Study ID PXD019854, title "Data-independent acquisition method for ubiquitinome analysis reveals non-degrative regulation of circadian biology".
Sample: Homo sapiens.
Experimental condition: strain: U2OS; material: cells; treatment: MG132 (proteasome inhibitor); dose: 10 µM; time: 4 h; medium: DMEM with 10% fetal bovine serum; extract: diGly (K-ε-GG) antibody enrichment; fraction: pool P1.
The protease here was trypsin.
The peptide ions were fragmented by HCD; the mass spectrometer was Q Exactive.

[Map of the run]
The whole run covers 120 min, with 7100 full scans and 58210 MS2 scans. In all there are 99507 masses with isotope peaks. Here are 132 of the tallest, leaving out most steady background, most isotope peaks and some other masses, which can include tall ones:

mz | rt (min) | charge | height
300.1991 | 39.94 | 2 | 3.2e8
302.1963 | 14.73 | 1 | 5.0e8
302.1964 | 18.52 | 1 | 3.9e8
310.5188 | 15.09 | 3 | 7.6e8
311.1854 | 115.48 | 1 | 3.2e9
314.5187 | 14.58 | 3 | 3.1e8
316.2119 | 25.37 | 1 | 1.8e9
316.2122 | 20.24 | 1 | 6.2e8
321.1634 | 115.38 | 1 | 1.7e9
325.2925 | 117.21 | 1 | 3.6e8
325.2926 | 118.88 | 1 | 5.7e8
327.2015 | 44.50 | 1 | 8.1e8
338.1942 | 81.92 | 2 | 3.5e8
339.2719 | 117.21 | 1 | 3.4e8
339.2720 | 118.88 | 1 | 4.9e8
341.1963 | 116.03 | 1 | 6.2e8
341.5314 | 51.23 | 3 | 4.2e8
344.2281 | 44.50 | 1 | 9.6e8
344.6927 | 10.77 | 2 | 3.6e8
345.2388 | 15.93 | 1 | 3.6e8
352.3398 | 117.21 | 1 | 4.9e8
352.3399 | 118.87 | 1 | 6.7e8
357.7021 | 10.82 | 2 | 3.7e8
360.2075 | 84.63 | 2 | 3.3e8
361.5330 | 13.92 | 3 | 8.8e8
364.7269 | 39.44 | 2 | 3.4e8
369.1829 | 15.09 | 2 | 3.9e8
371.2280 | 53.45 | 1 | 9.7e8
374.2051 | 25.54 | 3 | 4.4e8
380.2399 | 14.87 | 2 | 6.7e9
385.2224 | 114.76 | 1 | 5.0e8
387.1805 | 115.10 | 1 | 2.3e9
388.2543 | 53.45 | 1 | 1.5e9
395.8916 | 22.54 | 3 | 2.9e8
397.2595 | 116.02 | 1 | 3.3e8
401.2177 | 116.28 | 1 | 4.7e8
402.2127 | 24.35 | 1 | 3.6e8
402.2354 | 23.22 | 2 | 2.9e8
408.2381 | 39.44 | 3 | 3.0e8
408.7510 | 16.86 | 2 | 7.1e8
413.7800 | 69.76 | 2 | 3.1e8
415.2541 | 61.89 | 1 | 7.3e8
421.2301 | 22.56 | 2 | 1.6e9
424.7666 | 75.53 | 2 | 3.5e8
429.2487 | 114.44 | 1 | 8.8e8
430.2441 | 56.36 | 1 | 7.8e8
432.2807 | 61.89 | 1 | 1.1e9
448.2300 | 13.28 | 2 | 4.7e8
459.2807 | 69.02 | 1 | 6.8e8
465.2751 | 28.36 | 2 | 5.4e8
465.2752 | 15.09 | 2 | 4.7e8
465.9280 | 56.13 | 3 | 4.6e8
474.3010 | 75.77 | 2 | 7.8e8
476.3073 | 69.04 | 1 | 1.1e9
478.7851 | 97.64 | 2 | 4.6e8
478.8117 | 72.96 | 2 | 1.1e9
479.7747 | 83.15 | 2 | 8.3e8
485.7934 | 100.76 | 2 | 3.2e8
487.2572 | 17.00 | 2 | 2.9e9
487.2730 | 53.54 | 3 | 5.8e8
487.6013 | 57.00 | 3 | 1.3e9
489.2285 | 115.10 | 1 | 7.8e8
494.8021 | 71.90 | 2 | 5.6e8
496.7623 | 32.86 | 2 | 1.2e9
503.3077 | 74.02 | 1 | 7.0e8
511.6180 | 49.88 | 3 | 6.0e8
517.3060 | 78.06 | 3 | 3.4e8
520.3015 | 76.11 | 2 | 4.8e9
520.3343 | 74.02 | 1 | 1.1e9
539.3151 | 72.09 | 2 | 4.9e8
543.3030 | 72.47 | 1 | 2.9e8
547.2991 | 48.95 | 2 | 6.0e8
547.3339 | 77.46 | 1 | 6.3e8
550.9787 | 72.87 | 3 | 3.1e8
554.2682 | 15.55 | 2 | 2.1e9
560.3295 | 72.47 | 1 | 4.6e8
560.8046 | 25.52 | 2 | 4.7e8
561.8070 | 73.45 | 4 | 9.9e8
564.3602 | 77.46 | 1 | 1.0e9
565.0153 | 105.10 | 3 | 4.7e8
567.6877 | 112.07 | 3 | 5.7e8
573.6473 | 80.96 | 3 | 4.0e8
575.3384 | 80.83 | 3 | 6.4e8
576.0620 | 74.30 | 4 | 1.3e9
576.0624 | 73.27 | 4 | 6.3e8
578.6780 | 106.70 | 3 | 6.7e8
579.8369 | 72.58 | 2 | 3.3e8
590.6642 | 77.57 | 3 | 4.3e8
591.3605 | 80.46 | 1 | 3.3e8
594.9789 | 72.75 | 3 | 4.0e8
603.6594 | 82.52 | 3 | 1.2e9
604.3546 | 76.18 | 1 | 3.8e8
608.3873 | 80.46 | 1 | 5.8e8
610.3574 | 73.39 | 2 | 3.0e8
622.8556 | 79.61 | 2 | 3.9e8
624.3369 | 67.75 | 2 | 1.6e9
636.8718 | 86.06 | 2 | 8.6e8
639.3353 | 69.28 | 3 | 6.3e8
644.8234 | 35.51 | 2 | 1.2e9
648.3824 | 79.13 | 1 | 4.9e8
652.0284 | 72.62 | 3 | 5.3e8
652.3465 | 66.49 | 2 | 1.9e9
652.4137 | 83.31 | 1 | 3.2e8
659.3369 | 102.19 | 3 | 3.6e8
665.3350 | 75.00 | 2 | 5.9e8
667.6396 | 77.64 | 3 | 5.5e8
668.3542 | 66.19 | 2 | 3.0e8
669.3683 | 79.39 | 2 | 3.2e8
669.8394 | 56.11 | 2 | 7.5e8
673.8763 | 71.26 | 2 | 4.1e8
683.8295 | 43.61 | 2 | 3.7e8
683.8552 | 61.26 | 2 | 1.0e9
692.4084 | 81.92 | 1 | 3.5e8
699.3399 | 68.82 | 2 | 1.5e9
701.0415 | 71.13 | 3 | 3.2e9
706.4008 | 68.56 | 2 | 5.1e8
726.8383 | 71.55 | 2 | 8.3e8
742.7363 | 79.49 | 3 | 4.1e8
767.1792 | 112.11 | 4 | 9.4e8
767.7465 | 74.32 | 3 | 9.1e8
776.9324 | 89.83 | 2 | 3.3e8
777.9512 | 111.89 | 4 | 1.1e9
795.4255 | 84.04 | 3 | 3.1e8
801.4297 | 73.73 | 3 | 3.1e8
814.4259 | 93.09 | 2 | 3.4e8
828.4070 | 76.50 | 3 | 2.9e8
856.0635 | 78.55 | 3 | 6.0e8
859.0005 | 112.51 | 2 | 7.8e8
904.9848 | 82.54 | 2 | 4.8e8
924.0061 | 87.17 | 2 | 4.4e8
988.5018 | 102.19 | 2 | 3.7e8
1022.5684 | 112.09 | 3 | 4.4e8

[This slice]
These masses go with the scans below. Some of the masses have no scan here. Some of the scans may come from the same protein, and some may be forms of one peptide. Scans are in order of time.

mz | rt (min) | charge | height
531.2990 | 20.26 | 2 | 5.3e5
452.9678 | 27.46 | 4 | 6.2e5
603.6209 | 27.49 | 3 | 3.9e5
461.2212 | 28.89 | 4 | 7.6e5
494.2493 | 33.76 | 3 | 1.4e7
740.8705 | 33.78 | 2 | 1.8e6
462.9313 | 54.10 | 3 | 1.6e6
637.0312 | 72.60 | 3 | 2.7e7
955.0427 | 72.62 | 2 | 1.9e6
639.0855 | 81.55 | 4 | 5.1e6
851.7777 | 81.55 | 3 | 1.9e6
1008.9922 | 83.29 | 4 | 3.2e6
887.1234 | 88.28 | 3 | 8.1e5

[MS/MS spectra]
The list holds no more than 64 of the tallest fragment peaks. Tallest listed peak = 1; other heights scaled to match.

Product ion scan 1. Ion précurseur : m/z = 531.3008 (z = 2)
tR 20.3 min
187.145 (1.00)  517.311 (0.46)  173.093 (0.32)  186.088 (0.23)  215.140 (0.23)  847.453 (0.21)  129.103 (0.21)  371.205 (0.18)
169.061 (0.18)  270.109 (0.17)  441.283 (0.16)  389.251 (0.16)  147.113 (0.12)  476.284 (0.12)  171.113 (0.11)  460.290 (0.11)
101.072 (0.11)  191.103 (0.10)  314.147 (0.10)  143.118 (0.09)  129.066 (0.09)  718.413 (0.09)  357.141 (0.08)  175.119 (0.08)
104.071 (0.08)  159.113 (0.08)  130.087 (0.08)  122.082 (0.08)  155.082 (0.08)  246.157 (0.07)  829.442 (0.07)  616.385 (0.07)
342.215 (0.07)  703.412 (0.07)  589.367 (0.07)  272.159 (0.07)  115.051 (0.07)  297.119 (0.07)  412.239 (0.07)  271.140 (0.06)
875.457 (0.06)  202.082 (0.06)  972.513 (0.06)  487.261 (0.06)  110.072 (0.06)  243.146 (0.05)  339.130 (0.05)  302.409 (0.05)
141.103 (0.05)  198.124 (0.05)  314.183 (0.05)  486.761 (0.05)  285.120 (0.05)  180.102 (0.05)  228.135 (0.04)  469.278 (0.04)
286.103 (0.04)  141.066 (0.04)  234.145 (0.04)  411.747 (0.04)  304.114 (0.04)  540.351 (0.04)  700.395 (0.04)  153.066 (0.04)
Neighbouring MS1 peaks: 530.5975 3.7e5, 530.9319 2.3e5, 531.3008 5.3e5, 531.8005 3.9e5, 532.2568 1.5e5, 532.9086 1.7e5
Peak labels:
m/z 147.113: y1
m/z 234.145: y2
m/z 476.284: y3
m/z 589.367: y4
m/z 718.413: y5
m/z 847.453: y6
m/z 215.140: b2
m/z 129.103: y1-H2O
m/z 130.087: y1-NH3
m/z 700.395: y5-H2O
m/z 829.442: y6-H2O
m/z 187.145: a2
Possible peptides:
#1 TLEEIK(gg)SK (0.90)

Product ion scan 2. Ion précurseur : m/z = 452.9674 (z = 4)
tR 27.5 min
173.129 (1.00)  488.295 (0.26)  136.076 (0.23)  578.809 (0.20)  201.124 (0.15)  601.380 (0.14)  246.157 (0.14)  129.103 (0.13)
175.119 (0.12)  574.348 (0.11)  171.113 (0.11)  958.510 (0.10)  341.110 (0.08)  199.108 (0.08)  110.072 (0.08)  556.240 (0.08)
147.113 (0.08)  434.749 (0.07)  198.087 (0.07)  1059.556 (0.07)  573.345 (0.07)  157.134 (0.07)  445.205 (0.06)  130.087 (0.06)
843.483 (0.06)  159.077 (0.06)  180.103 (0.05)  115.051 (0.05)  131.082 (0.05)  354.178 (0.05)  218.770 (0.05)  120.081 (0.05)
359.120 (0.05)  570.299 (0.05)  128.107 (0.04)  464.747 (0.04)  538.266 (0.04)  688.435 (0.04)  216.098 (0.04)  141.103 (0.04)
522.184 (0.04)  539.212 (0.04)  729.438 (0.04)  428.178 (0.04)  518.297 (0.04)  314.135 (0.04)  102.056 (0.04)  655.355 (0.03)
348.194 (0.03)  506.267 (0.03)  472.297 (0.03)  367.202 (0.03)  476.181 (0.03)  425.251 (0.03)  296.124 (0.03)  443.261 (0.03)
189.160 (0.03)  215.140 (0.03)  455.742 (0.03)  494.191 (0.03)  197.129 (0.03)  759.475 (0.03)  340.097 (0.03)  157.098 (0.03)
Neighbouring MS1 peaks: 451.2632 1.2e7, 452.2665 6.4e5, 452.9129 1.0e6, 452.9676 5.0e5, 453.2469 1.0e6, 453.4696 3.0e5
Peak labels:
m/z 147.113: y1
m/z 518.297: y3
m/z 655.355: y4
m/z 464.747: y7++
m/z 538.266: y8++
m/z 359.120: b3
m/z 522.184: b4
m/z 129.103: y1-H2O
m/z 130.087: y1-NH3
m/z 455.742: y7-H2O++
m/z 506.267: y8-CH4SO++
m/z 341.110: b3-H2O
m/z 102.056: a1
m/z 494.191: a4
m/z 110.072: immonium H
m/z 136.076: immonium Y
Possible peptides:
#1 EDNYVIM(ox)TTAHK(gg)EK (0.99)

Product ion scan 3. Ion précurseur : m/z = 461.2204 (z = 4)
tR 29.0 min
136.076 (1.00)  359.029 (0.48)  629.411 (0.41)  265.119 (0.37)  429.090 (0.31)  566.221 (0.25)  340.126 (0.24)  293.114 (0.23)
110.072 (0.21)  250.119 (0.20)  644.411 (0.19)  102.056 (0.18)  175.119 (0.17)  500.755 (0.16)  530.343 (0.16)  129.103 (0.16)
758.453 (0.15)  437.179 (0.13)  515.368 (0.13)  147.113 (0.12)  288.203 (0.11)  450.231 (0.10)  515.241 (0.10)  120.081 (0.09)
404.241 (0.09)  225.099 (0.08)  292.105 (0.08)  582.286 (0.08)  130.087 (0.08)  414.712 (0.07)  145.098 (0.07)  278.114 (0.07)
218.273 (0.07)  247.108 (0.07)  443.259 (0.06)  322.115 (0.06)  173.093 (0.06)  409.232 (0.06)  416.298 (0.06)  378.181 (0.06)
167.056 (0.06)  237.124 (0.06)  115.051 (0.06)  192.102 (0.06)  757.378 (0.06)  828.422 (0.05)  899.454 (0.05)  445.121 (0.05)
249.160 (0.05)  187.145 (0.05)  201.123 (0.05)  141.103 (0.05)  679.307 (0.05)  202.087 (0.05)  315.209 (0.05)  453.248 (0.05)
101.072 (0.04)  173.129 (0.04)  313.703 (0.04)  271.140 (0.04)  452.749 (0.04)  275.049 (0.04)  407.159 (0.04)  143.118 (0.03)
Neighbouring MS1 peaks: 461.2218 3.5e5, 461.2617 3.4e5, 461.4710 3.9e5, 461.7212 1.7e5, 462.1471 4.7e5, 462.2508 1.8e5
Peak labels:
m/z 147.113: y1
m/z 378.181: y3
m/z 515.241: y4
m/z 757.378: y5
m/z 828.422: y6
m/z 414.712: y6++
m/z 899.454: y7
m/z 450.231: y7++
m/z 500.755: y8++
m/z 582.286: y9++
m/z 225.099: b2
m/z 340.126: b3
m/z 437.179: b4
m/z 566.221: b5
m/z 679.307: b6
m/z 129.103: y1-H2O
m/z 130.087: y1-NH3
m/z 201.123: y2-NH3
m/z 322.115: b3-H2O
m/z 102.056: immonium E
m/z 110.072: immonium H
m/z 136.076: immonium Y
Possible peptides:
#1 HSDPELYTAAK(gg)HC(cam)AK (0.99)

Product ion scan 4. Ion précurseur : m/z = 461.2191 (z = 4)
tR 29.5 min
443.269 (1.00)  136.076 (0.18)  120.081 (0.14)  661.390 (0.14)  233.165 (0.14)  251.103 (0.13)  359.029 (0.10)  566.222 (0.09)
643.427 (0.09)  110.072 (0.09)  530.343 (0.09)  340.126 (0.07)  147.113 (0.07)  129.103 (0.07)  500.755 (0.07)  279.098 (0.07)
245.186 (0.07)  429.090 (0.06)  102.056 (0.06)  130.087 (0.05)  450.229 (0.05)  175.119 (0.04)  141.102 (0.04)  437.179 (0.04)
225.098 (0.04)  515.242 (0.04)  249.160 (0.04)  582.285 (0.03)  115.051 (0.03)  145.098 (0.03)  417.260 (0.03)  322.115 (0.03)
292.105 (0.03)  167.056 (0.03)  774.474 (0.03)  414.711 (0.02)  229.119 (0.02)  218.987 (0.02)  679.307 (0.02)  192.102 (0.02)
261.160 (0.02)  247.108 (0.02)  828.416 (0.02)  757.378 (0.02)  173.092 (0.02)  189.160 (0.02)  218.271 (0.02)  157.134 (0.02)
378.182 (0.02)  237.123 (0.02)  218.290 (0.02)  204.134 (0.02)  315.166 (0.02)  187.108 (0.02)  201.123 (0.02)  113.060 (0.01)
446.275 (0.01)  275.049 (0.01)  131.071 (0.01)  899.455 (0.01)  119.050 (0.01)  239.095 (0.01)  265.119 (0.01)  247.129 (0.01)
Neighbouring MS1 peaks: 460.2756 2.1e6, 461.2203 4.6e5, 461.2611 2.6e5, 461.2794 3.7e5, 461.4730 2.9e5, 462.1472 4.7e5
The same precursor as scan 3. Shared peaks include scan 3's y4, y5, y6, y6++, y7, y7++, y8++ and y9++.
Peak labels:
m/z 147.113: y1
m/z 378.182: y3
m/z 515.242: y4
m/z 757.378: y5
m/z 828.416: y6
m/z 414.711: y6++
m/z 899.455: y7
m/z 450.229: y7++
m/z 500.755: y8++
m/z 582.285: y9++
m/z 225.098: b2
m/z 340.126: b3
m/z 437.179: b4
m/z 566.222: b5
m/z 679.307: b6
m/z 129.103: y1-H2O
m/z 130.087: y1-NH3
m/z 201.123: y2-NH3
m/z 322.115: b3-H2O
m/z 102.056: immonium E
m/z 110.072: immonium H
m/z 136.076: immonium Y
Possible peptides:
#1 HSDPELYTAAK(gg)HC(cam)AK (0.99)

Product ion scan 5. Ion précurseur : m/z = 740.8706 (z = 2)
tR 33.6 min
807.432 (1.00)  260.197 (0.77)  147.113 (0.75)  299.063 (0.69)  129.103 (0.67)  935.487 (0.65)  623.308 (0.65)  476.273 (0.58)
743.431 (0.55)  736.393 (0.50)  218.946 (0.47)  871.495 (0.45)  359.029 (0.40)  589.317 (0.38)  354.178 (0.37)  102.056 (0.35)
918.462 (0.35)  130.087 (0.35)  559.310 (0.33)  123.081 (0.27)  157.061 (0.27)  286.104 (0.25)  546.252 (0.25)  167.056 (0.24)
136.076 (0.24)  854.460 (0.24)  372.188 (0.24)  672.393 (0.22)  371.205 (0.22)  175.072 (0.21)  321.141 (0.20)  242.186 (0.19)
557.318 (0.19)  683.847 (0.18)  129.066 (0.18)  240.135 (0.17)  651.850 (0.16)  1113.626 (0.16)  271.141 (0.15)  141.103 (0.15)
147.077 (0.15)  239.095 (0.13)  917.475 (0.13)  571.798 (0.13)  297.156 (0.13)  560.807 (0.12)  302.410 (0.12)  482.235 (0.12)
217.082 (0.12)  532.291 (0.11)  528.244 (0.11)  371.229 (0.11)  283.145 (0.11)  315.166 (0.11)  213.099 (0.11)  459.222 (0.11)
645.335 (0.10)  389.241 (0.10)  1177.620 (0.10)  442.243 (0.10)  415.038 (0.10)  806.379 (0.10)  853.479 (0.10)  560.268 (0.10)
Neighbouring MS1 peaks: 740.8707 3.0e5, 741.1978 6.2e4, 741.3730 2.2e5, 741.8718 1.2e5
Peak labels:
m/z 147.113: y1
m/z 260.197: y2
m/z 389.241: y3
m/z 476.273: y4
m/z 623.308: y5
m/z 736.393: y6
m/z 807.432: y7
m/z 935.487: y8
m/z 1177.620: y9
m/z 589.317: y9++
m/z 175.072: b2
m/z 546.252: b4
m/z 129.103: y1-H2O
m/z 130.087: y1-NH3
m/z 242.186: y2-H2O
m/z 371.229: y3-H2O
m/z 559.310: y5-CH4SO
m/z 672.393: y6-CH4SO
m/z 743.431: y7-CH4SO
m/z 871.495: y8-CH4SO
m/z 917.475: y8-H2O
m/z 918.462: y8-NH3
m/z 1113.626: y9-CH4SO
m/z 557.318: y9-CH4SO++
m/z 157.061: b2-H2O
m/z 286.104: b3-H2O
m/z 528.244: b4-H2O
m/z 147.077: a2
m/z 217.082: internal SE
m/z 354.178: internal EK(gg)-H2O
m/z 371.205: internal K(gg)Q
m/z 372.188: internal EK(gg)
m/z 442.243: internal K(gg)QA
m/z 459.222: internal SEK(gg)
m/z 102.056: immonium E
Possible peptides:
#1 SSEK(gg)QALM(ox)SELK (0.99)

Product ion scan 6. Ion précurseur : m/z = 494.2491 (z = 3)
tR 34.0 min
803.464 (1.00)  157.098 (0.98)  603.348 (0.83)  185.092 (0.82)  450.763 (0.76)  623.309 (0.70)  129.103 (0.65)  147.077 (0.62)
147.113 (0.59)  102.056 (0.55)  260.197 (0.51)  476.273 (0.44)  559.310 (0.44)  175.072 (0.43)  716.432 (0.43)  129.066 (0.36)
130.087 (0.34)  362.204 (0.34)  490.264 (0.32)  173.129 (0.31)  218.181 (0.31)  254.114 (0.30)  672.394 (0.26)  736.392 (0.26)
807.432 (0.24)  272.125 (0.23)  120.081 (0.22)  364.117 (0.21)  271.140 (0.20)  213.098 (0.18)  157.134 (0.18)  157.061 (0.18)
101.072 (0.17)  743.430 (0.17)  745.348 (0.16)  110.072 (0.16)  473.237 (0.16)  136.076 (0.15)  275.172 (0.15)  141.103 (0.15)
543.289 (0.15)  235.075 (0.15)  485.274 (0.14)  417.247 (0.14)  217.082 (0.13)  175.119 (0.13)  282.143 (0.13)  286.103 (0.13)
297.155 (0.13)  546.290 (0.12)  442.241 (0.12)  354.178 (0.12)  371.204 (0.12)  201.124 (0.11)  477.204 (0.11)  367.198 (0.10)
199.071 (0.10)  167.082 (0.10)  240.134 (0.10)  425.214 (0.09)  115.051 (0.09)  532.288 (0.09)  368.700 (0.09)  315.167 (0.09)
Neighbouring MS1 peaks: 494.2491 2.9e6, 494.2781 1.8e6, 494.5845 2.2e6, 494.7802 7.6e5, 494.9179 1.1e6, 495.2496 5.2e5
The same neutral mass as scan 5, in a different charge state and at about the same time. The peaks in common include that scan's b2, y1, y2, y4, y5, y6 and y7.
Peak labels:
m/z 147.113: y1
m/z 260.197: y2
m/z 476.273: y4
m/z 623.309: y5
m/z 736.392: y6
m/z 368.700: y6++
m/z 807.432: y7
m/z 175.072: b2
m/z 745.348: b6
m/z 129.103: y1-H2O
m/z 130.087: y1-NH3
m/z 559.310: y5-CH4SO
m/z 672.394: y6-CH4SO
m/z 743.430: y7-CH4SO
m/z 157.061: b2-H2O
m/z 286.103: b3-H2O
m/z 147.077: a2
m/z 364.117: internal M(ox)SE
m/z 442.241: internal K(gg)QA
m/z 477.204: internal LM(ox)SE
m/z 101.072: immonium Q
m/z 102.056: immonium E
Possible peptides:
#1 SSEK(gg)QALM(ox)SELK (0.99)

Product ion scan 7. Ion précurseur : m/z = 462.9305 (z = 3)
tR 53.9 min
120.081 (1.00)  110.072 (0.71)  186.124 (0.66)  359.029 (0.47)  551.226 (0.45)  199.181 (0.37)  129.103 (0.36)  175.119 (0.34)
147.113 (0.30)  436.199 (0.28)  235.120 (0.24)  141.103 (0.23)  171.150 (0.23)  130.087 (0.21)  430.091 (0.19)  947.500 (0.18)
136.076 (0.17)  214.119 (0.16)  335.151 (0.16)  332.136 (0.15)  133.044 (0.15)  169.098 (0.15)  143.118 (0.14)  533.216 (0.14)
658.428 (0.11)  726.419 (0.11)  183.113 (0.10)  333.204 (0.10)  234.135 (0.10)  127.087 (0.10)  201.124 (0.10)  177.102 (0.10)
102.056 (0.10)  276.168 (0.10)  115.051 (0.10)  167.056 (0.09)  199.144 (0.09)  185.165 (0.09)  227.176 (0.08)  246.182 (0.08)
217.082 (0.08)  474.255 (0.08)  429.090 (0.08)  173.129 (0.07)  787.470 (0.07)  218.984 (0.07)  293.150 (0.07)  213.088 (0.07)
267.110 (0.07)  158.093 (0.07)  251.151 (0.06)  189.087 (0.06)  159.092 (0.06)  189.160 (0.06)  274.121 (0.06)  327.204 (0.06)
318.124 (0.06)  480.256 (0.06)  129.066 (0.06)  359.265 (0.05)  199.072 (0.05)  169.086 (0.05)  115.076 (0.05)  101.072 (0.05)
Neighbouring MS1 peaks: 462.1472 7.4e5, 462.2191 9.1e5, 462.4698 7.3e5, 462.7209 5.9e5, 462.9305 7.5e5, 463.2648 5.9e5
Peak labels:
m/z 147.113: y1
m/z 246.182: y2
m/z 359.265: y3
m/z 658.428: y5
m/z 787.470: y6
m/z 947.500: y7
m/z 474.255: y7++
m/z 214.119: b2
m/z 327.204: b3
m/z 129.103: y1-H2O
m/z 130.087: y1-NH3
m/z 186.124: a2
m/z 102.056: immonium E
m/z 133.044: immonium C(cam)
Possible peptides:
#1 NVLIC(cam)EGK(gg)LVK (0.99)

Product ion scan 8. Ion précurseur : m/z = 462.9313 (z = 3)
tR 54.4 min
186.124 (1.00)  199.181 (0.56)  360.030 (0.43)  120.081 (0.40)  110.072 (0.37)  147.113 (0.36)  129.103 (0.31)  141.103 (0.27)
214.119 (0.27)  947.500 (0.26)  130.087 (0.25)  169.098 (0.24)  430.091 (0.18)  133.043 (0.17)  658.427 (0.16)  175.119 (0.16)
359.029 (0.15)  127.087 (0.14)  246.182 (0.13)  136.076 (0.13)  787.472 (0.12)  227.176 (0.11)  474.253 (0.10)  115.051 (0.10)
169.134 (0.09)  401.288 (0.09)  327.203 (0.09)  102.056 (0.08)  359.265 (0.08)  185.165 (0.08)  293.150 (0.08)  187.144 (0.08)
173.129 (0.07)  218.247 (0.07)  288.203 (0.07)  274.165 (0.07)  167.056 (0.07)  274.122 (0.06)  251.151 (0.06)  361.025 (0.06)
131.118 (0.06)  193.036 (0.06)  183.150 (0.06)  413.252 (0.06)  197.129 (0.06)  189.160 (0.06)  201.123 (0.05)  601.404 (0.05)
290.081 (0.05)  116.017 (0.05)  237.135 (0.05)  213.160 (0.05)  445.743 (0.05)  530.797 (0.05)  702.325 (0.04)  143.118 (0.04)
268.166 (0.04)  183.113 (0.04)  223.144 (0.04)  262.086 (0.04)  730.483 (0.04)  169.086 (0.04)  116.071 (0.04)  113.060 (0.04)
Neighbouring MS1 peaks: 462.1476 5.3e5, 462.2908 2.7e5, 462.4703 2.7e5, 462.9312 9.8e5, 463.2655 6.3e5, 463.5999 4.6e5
The same precursor as scan 7. The peaks in common include that scan's b3, y1, y2, y3, y5, y6, y7 and y7++.
Peak labels:
m/z 147.113: y1
m/z 246.182: y2
m/z 359.265: y3
m/z 601.404: y4
m/z 658.427: y5
m/z 787.472: y6
m/z 947.500: y7
m/z 474.253: y7++
m/z 530.797: y8++
m/z 214.119: b2
m/z 327.203: b3
m/z 129.103: y1-H2O
m/z 130.087: y1-NH3
m/z 186.124: a2
m/z 413.252: internal GK(gg)L
m/z 102.056: immonium E
m/z 133.043: immonium C(cam)
Possible peptides:
#1 NVLIC(cam)EGK(gg)LVK (0.99)

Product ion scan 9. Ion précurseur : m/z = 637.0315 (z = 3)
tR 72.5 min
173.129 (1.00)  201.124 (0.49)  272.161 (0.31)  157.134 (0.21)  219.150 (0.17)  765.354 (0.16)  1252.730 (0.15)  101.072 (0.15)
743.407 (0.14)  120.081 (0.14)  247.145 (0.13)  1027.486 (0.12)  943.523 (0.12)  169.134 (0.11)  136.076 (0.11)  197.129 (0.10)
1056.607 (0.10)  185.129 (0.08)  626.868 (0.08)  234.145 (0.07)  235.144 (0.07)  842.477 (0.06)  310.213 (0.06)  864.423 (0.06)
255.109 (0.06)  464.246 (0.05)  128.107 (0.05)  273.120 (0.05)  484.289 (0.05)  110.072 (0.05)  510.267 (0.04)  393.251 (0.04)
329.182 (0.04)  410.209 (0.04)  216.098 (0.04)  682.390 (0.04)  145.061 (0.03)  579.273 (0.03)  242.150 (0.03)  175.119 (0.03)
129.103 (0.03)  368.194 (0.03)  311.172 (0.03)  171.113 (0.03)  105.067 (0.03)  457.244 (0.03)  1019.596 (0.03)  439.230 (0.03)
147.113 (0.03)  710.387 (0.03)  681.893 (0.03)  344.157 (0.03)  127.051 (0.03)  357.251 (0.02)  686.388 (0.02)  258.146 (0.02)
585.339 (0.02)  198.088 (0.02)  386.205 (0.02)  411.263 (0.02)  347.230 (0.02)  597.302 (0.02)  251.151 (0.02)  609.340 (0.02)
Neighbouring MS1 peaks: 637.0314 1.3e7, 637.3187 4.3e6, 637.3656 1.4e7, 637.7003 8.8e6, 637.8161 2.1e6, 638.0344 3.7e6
Peak labels:
m/z 147.113: y1
m/z 234.145: y2
m/z 347.230: y3
m/z 484.289: y4
m/z 585.339: y5
m/z 686.388: y6
m/z 743.407: y7
m/z 842.477: y8
m/z 943.523: y9
m/z 1056.607: y10
m/z 1252.730: y12
m/z 626.868: y12++
m/z 201.124: b2
m/z 272.161: b3
m/z 129.103: y1-H2O
m/z 681.893: y13-H2O++
m/z 682.390: y13-NH3++
m/z 173.129: a2
m/z 127.051: internal GS-H2O
m/z 145.061: internal GS
m/z 157.134: internal IA-CO
m/z 169.134: internal PV-CO
m/z 171.113: internal IG
m/z 185.129: internal IA
m/z 197.129: internal PV
m/z 198.088: internal SQ-H2O
m/z 216.098: internal SQ
m/z 242.150: internal AIG
m/z 251.151: internal HI
m/z 255.109: internal GSQ-H2O
m/z 258.146: internal IGS
m/z 273.120: internal GSQ
m/z 310.213: internal PVL
m/z 329.182: internal AIGS
m/z 386.205: internal IGSQ
m/z 411.263: internal PVLT
m/z 439.230: internal THIS
m/z 101.072: immonium Q
m/z 110.072: immonium H
Possible peptides:
#1 SIAIGSQPVLTVGTTHISK (0.99)

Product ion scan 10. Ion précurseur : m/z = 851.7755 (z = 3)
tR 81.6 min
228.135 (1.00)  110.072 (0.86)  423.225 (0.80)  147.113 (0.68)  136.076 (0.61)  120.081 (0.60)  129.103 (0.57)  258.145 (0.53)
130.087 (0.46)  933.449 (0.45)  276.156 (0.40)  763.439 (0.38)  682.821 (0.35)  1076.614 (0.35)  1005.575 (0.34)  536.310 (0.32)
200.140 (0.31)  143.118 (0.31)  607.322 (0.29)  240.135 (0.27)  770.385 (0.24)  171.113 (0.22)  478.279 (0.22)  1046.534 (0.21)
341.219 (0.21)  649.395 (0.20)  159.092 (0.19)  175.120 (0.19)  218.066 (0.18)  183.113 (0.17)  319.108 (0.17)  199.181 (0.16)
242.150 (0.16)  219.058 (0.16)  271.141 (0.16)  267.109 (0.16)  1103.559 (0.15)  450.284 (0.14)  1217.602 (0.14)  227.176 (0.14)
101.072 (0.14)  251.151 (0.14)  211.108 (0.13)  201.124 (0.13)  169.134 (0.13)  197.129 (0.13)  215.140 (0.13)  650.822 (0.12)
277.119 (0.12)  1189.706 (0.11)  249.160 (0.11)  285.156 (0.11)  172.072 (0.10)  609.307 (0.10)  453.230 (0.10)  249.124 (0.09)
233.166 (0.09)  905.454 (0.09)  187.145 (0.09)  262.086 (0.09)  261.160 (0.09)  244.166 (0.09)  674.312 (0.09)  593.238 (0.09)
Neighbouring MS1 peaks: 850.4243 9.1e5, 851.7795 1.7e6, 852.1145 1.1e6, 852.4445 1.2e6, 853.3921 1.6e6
Peak labels:
m/z 147.113: y1
m/z 276.156: y2
m/z 423.225: y3
m/z 536.310: y4
m/z 649.395: y5
m/z 763.439: y6
m/z 1005.575: y7
m/z 1076.614: y8
m/z 1189.706: y9
m/z 228.135: b2
m/z 341.219: b3
m/z 478.279: b4
m/z 607.322: b5
m/z 770.385: b6
m/z 933.449: b7
m/z 1046.534: b8
m/z 1103.559: b9
m/z 1217.602: b10
m/z 609.307: b10++
m/z 682.821: b11++
m/z 129.103: y1-H2O
m/z 130.087: y1-NH3
m/z 258.145: y2-H2O
m/z 211.108: b2-NH3
m/z 674.312: b11-NH3++
m/z 200.140: a2
m/z 450.284: a4
m/z 905.454: a7
m/z 143.118: internal LG-CO
m/z 171.113: internal LG
m/z 172.072: internal GN
m/z 199.181: internal LL-CO
m/z 227.176: internal LL
m/z 233.166: internal LF-CO
m/z 249.124: internal FE-CO
m/z 251.151: internal IH
m/z 261.160: internal LF
m/z 262.086: internal NM(ox)
m/z 267.109: internal HE
m/z 277.119: internal FE
m/z 285.156: internal LGN
m/z 319.108: internal GNM(ox)
m/z 593.238: internal HEYY
m/z 110.072: immonium H
m/z 120.081: immonium F
m/z 136.076: immonium Y
Possible peptides:
#1 INIHEYYLGNM(ox)LAK(gg)NLLFEK (0.99)

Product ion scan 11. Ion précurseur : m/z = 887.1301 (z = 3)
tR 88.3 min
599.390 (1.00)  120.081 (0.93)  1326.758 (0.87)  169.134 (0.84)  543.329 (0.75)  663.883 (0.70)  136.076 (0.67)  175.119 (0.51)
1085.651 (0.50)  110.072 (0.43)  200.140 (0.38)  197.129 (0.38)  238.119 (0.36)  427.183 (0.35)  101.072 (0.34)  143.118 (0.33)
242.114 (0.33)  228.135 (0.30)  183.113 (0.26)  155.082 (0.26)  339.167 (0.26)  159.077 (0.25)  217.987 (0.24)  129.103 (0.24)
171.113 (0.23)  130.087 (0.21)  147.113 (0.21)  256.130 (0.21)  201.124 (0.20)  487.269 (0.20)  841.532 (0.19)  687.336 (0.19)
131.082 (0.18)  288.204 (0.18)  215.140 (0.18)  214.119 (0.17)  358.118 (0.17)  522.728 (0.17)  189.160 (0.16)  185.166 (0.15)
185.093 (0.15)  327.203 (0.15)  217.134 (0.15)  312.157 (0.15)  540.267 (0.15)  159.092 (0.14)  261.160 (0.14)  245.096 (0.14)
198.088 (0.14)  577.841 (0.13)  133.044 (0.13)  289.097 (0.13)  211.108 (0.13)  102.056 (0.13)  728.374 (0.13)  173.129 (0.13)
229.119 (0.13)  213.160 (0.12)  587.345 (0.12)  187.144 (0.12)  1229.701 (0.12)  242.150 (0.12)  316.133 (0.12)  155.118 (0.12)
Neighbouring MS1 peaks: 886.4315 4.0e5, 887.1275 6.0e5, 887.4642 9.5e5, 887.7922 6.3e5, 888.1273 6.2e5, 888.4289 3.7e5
Peak labels:
m/z 175.119: y1
m/z 288.204: y2
m/z 599.390: y5
m/z 841.532: y6
m/z 1085.651: y8
m/z 543.329: y8++
m/z 1229.701: y10
m/z 1326.758: y11
m/z 663.883: y11++
m/z 159.077: b2
m/z 256.130: b3
m/z 577.841: y9-H2O++
m/z 238.119: b3-H2O
m/z 131.082: a2
m/z 228.135: a3
m/z 155.082: internal PG
m/z 169.134: internal PV-CO
m/z 173.129: internal SL-CO
m/z 183.113: internal SL-H2O
m/z 185.093: internal SP
m/z 187.144: internal LT-CO
m/z 197.129: internal PV
m/z 201.124: internal SL
m/z 214.119: internal VN
m/z 215.140: internal LT
m/z 229.119: internal DI
m/z 242.114: internal PGS
m/z 261.160: internal IF
m/z 289.097: internal C(cam)Q
m/z 339.167: internal PGSP
m/z 487.269: internal PFK(gg)
m/z 728.374: internal PGSPFK(gg)
m/z 101.072: immonium Q
m/z 120.081: immonium F
m/z 133.044: immonium C(cam)
Possible peptides:
#1 ASPVNDIFC(cam)QSLPGSPFK(gg)PLTLR selected as M+1 (0.85)
#2 something unlisted (0.15)

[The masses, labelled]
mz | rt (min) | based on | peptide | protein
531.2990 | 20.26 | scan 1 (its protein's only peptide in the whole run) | TLEEIK(gg)SK | ZC3H11A (or a close relative) (rests on one peptide)
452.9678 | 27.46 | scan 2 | EDNYVIM(ox)TTAHK(gg)EK | ERLEC1
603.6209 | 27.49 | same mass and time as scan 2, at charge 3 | EDNYVIM(ox)TTAHK(gg)EK | ERLEC1
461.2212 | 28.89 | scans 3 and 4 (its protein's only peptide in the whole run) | HSDPELYTAAK(gg)HC(cam)AK | KBTBD4 (rests on one peptide)
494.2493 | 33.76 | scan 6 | SSEK(gg)QALM(ox)SELK | PDGFRB (or a close relative)
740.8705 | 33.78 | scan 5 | SSEK(gg)QALM(ox)SELK | PDGFRB (or a close relative)
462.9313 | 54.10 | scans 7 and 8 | NVLIC(cam)EGK(gg)LVK | PDGFRB
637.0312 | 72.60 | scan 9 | SIAIGSQPVLTVGTTHISK | ERLEC1
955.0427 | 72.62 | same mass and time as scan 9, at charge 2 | SIAIGSQPVLTVGTTHISK | ERLEC1
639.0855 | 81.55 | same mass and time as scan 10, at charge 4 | INIHEYYLGNM(ox)LAK(gg)NLLFEK | ERLEC1
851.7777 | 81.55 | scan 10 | INIHEYYLGNM(ox)LAK(gg)NLLFEK | ERLEC1
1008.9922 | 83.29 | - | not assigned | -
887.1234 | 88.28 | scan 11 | ASPVNDIFC(cam)QSLPGSPFK(gg)PLTLR selected as M+1 | ERLEC1

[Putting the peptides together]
- Scans 2, 9, 10 and 11: 4 peptides of Endoplasmic reticulum lectin 1 (ERLEC1, Q96DZ1). These scans cover residues 63-76, 144-163, 253-275 and 310-328 of its 483 residues.
- Scans 5, 6, 7 and 8: 2 peptides of Platelet-derived growth factor receptor beta (PDGFRB, P09619). These scans cover residues 642-653 and 831-841 of its 1106 residues. 1 of the peptides could also come from a close relative.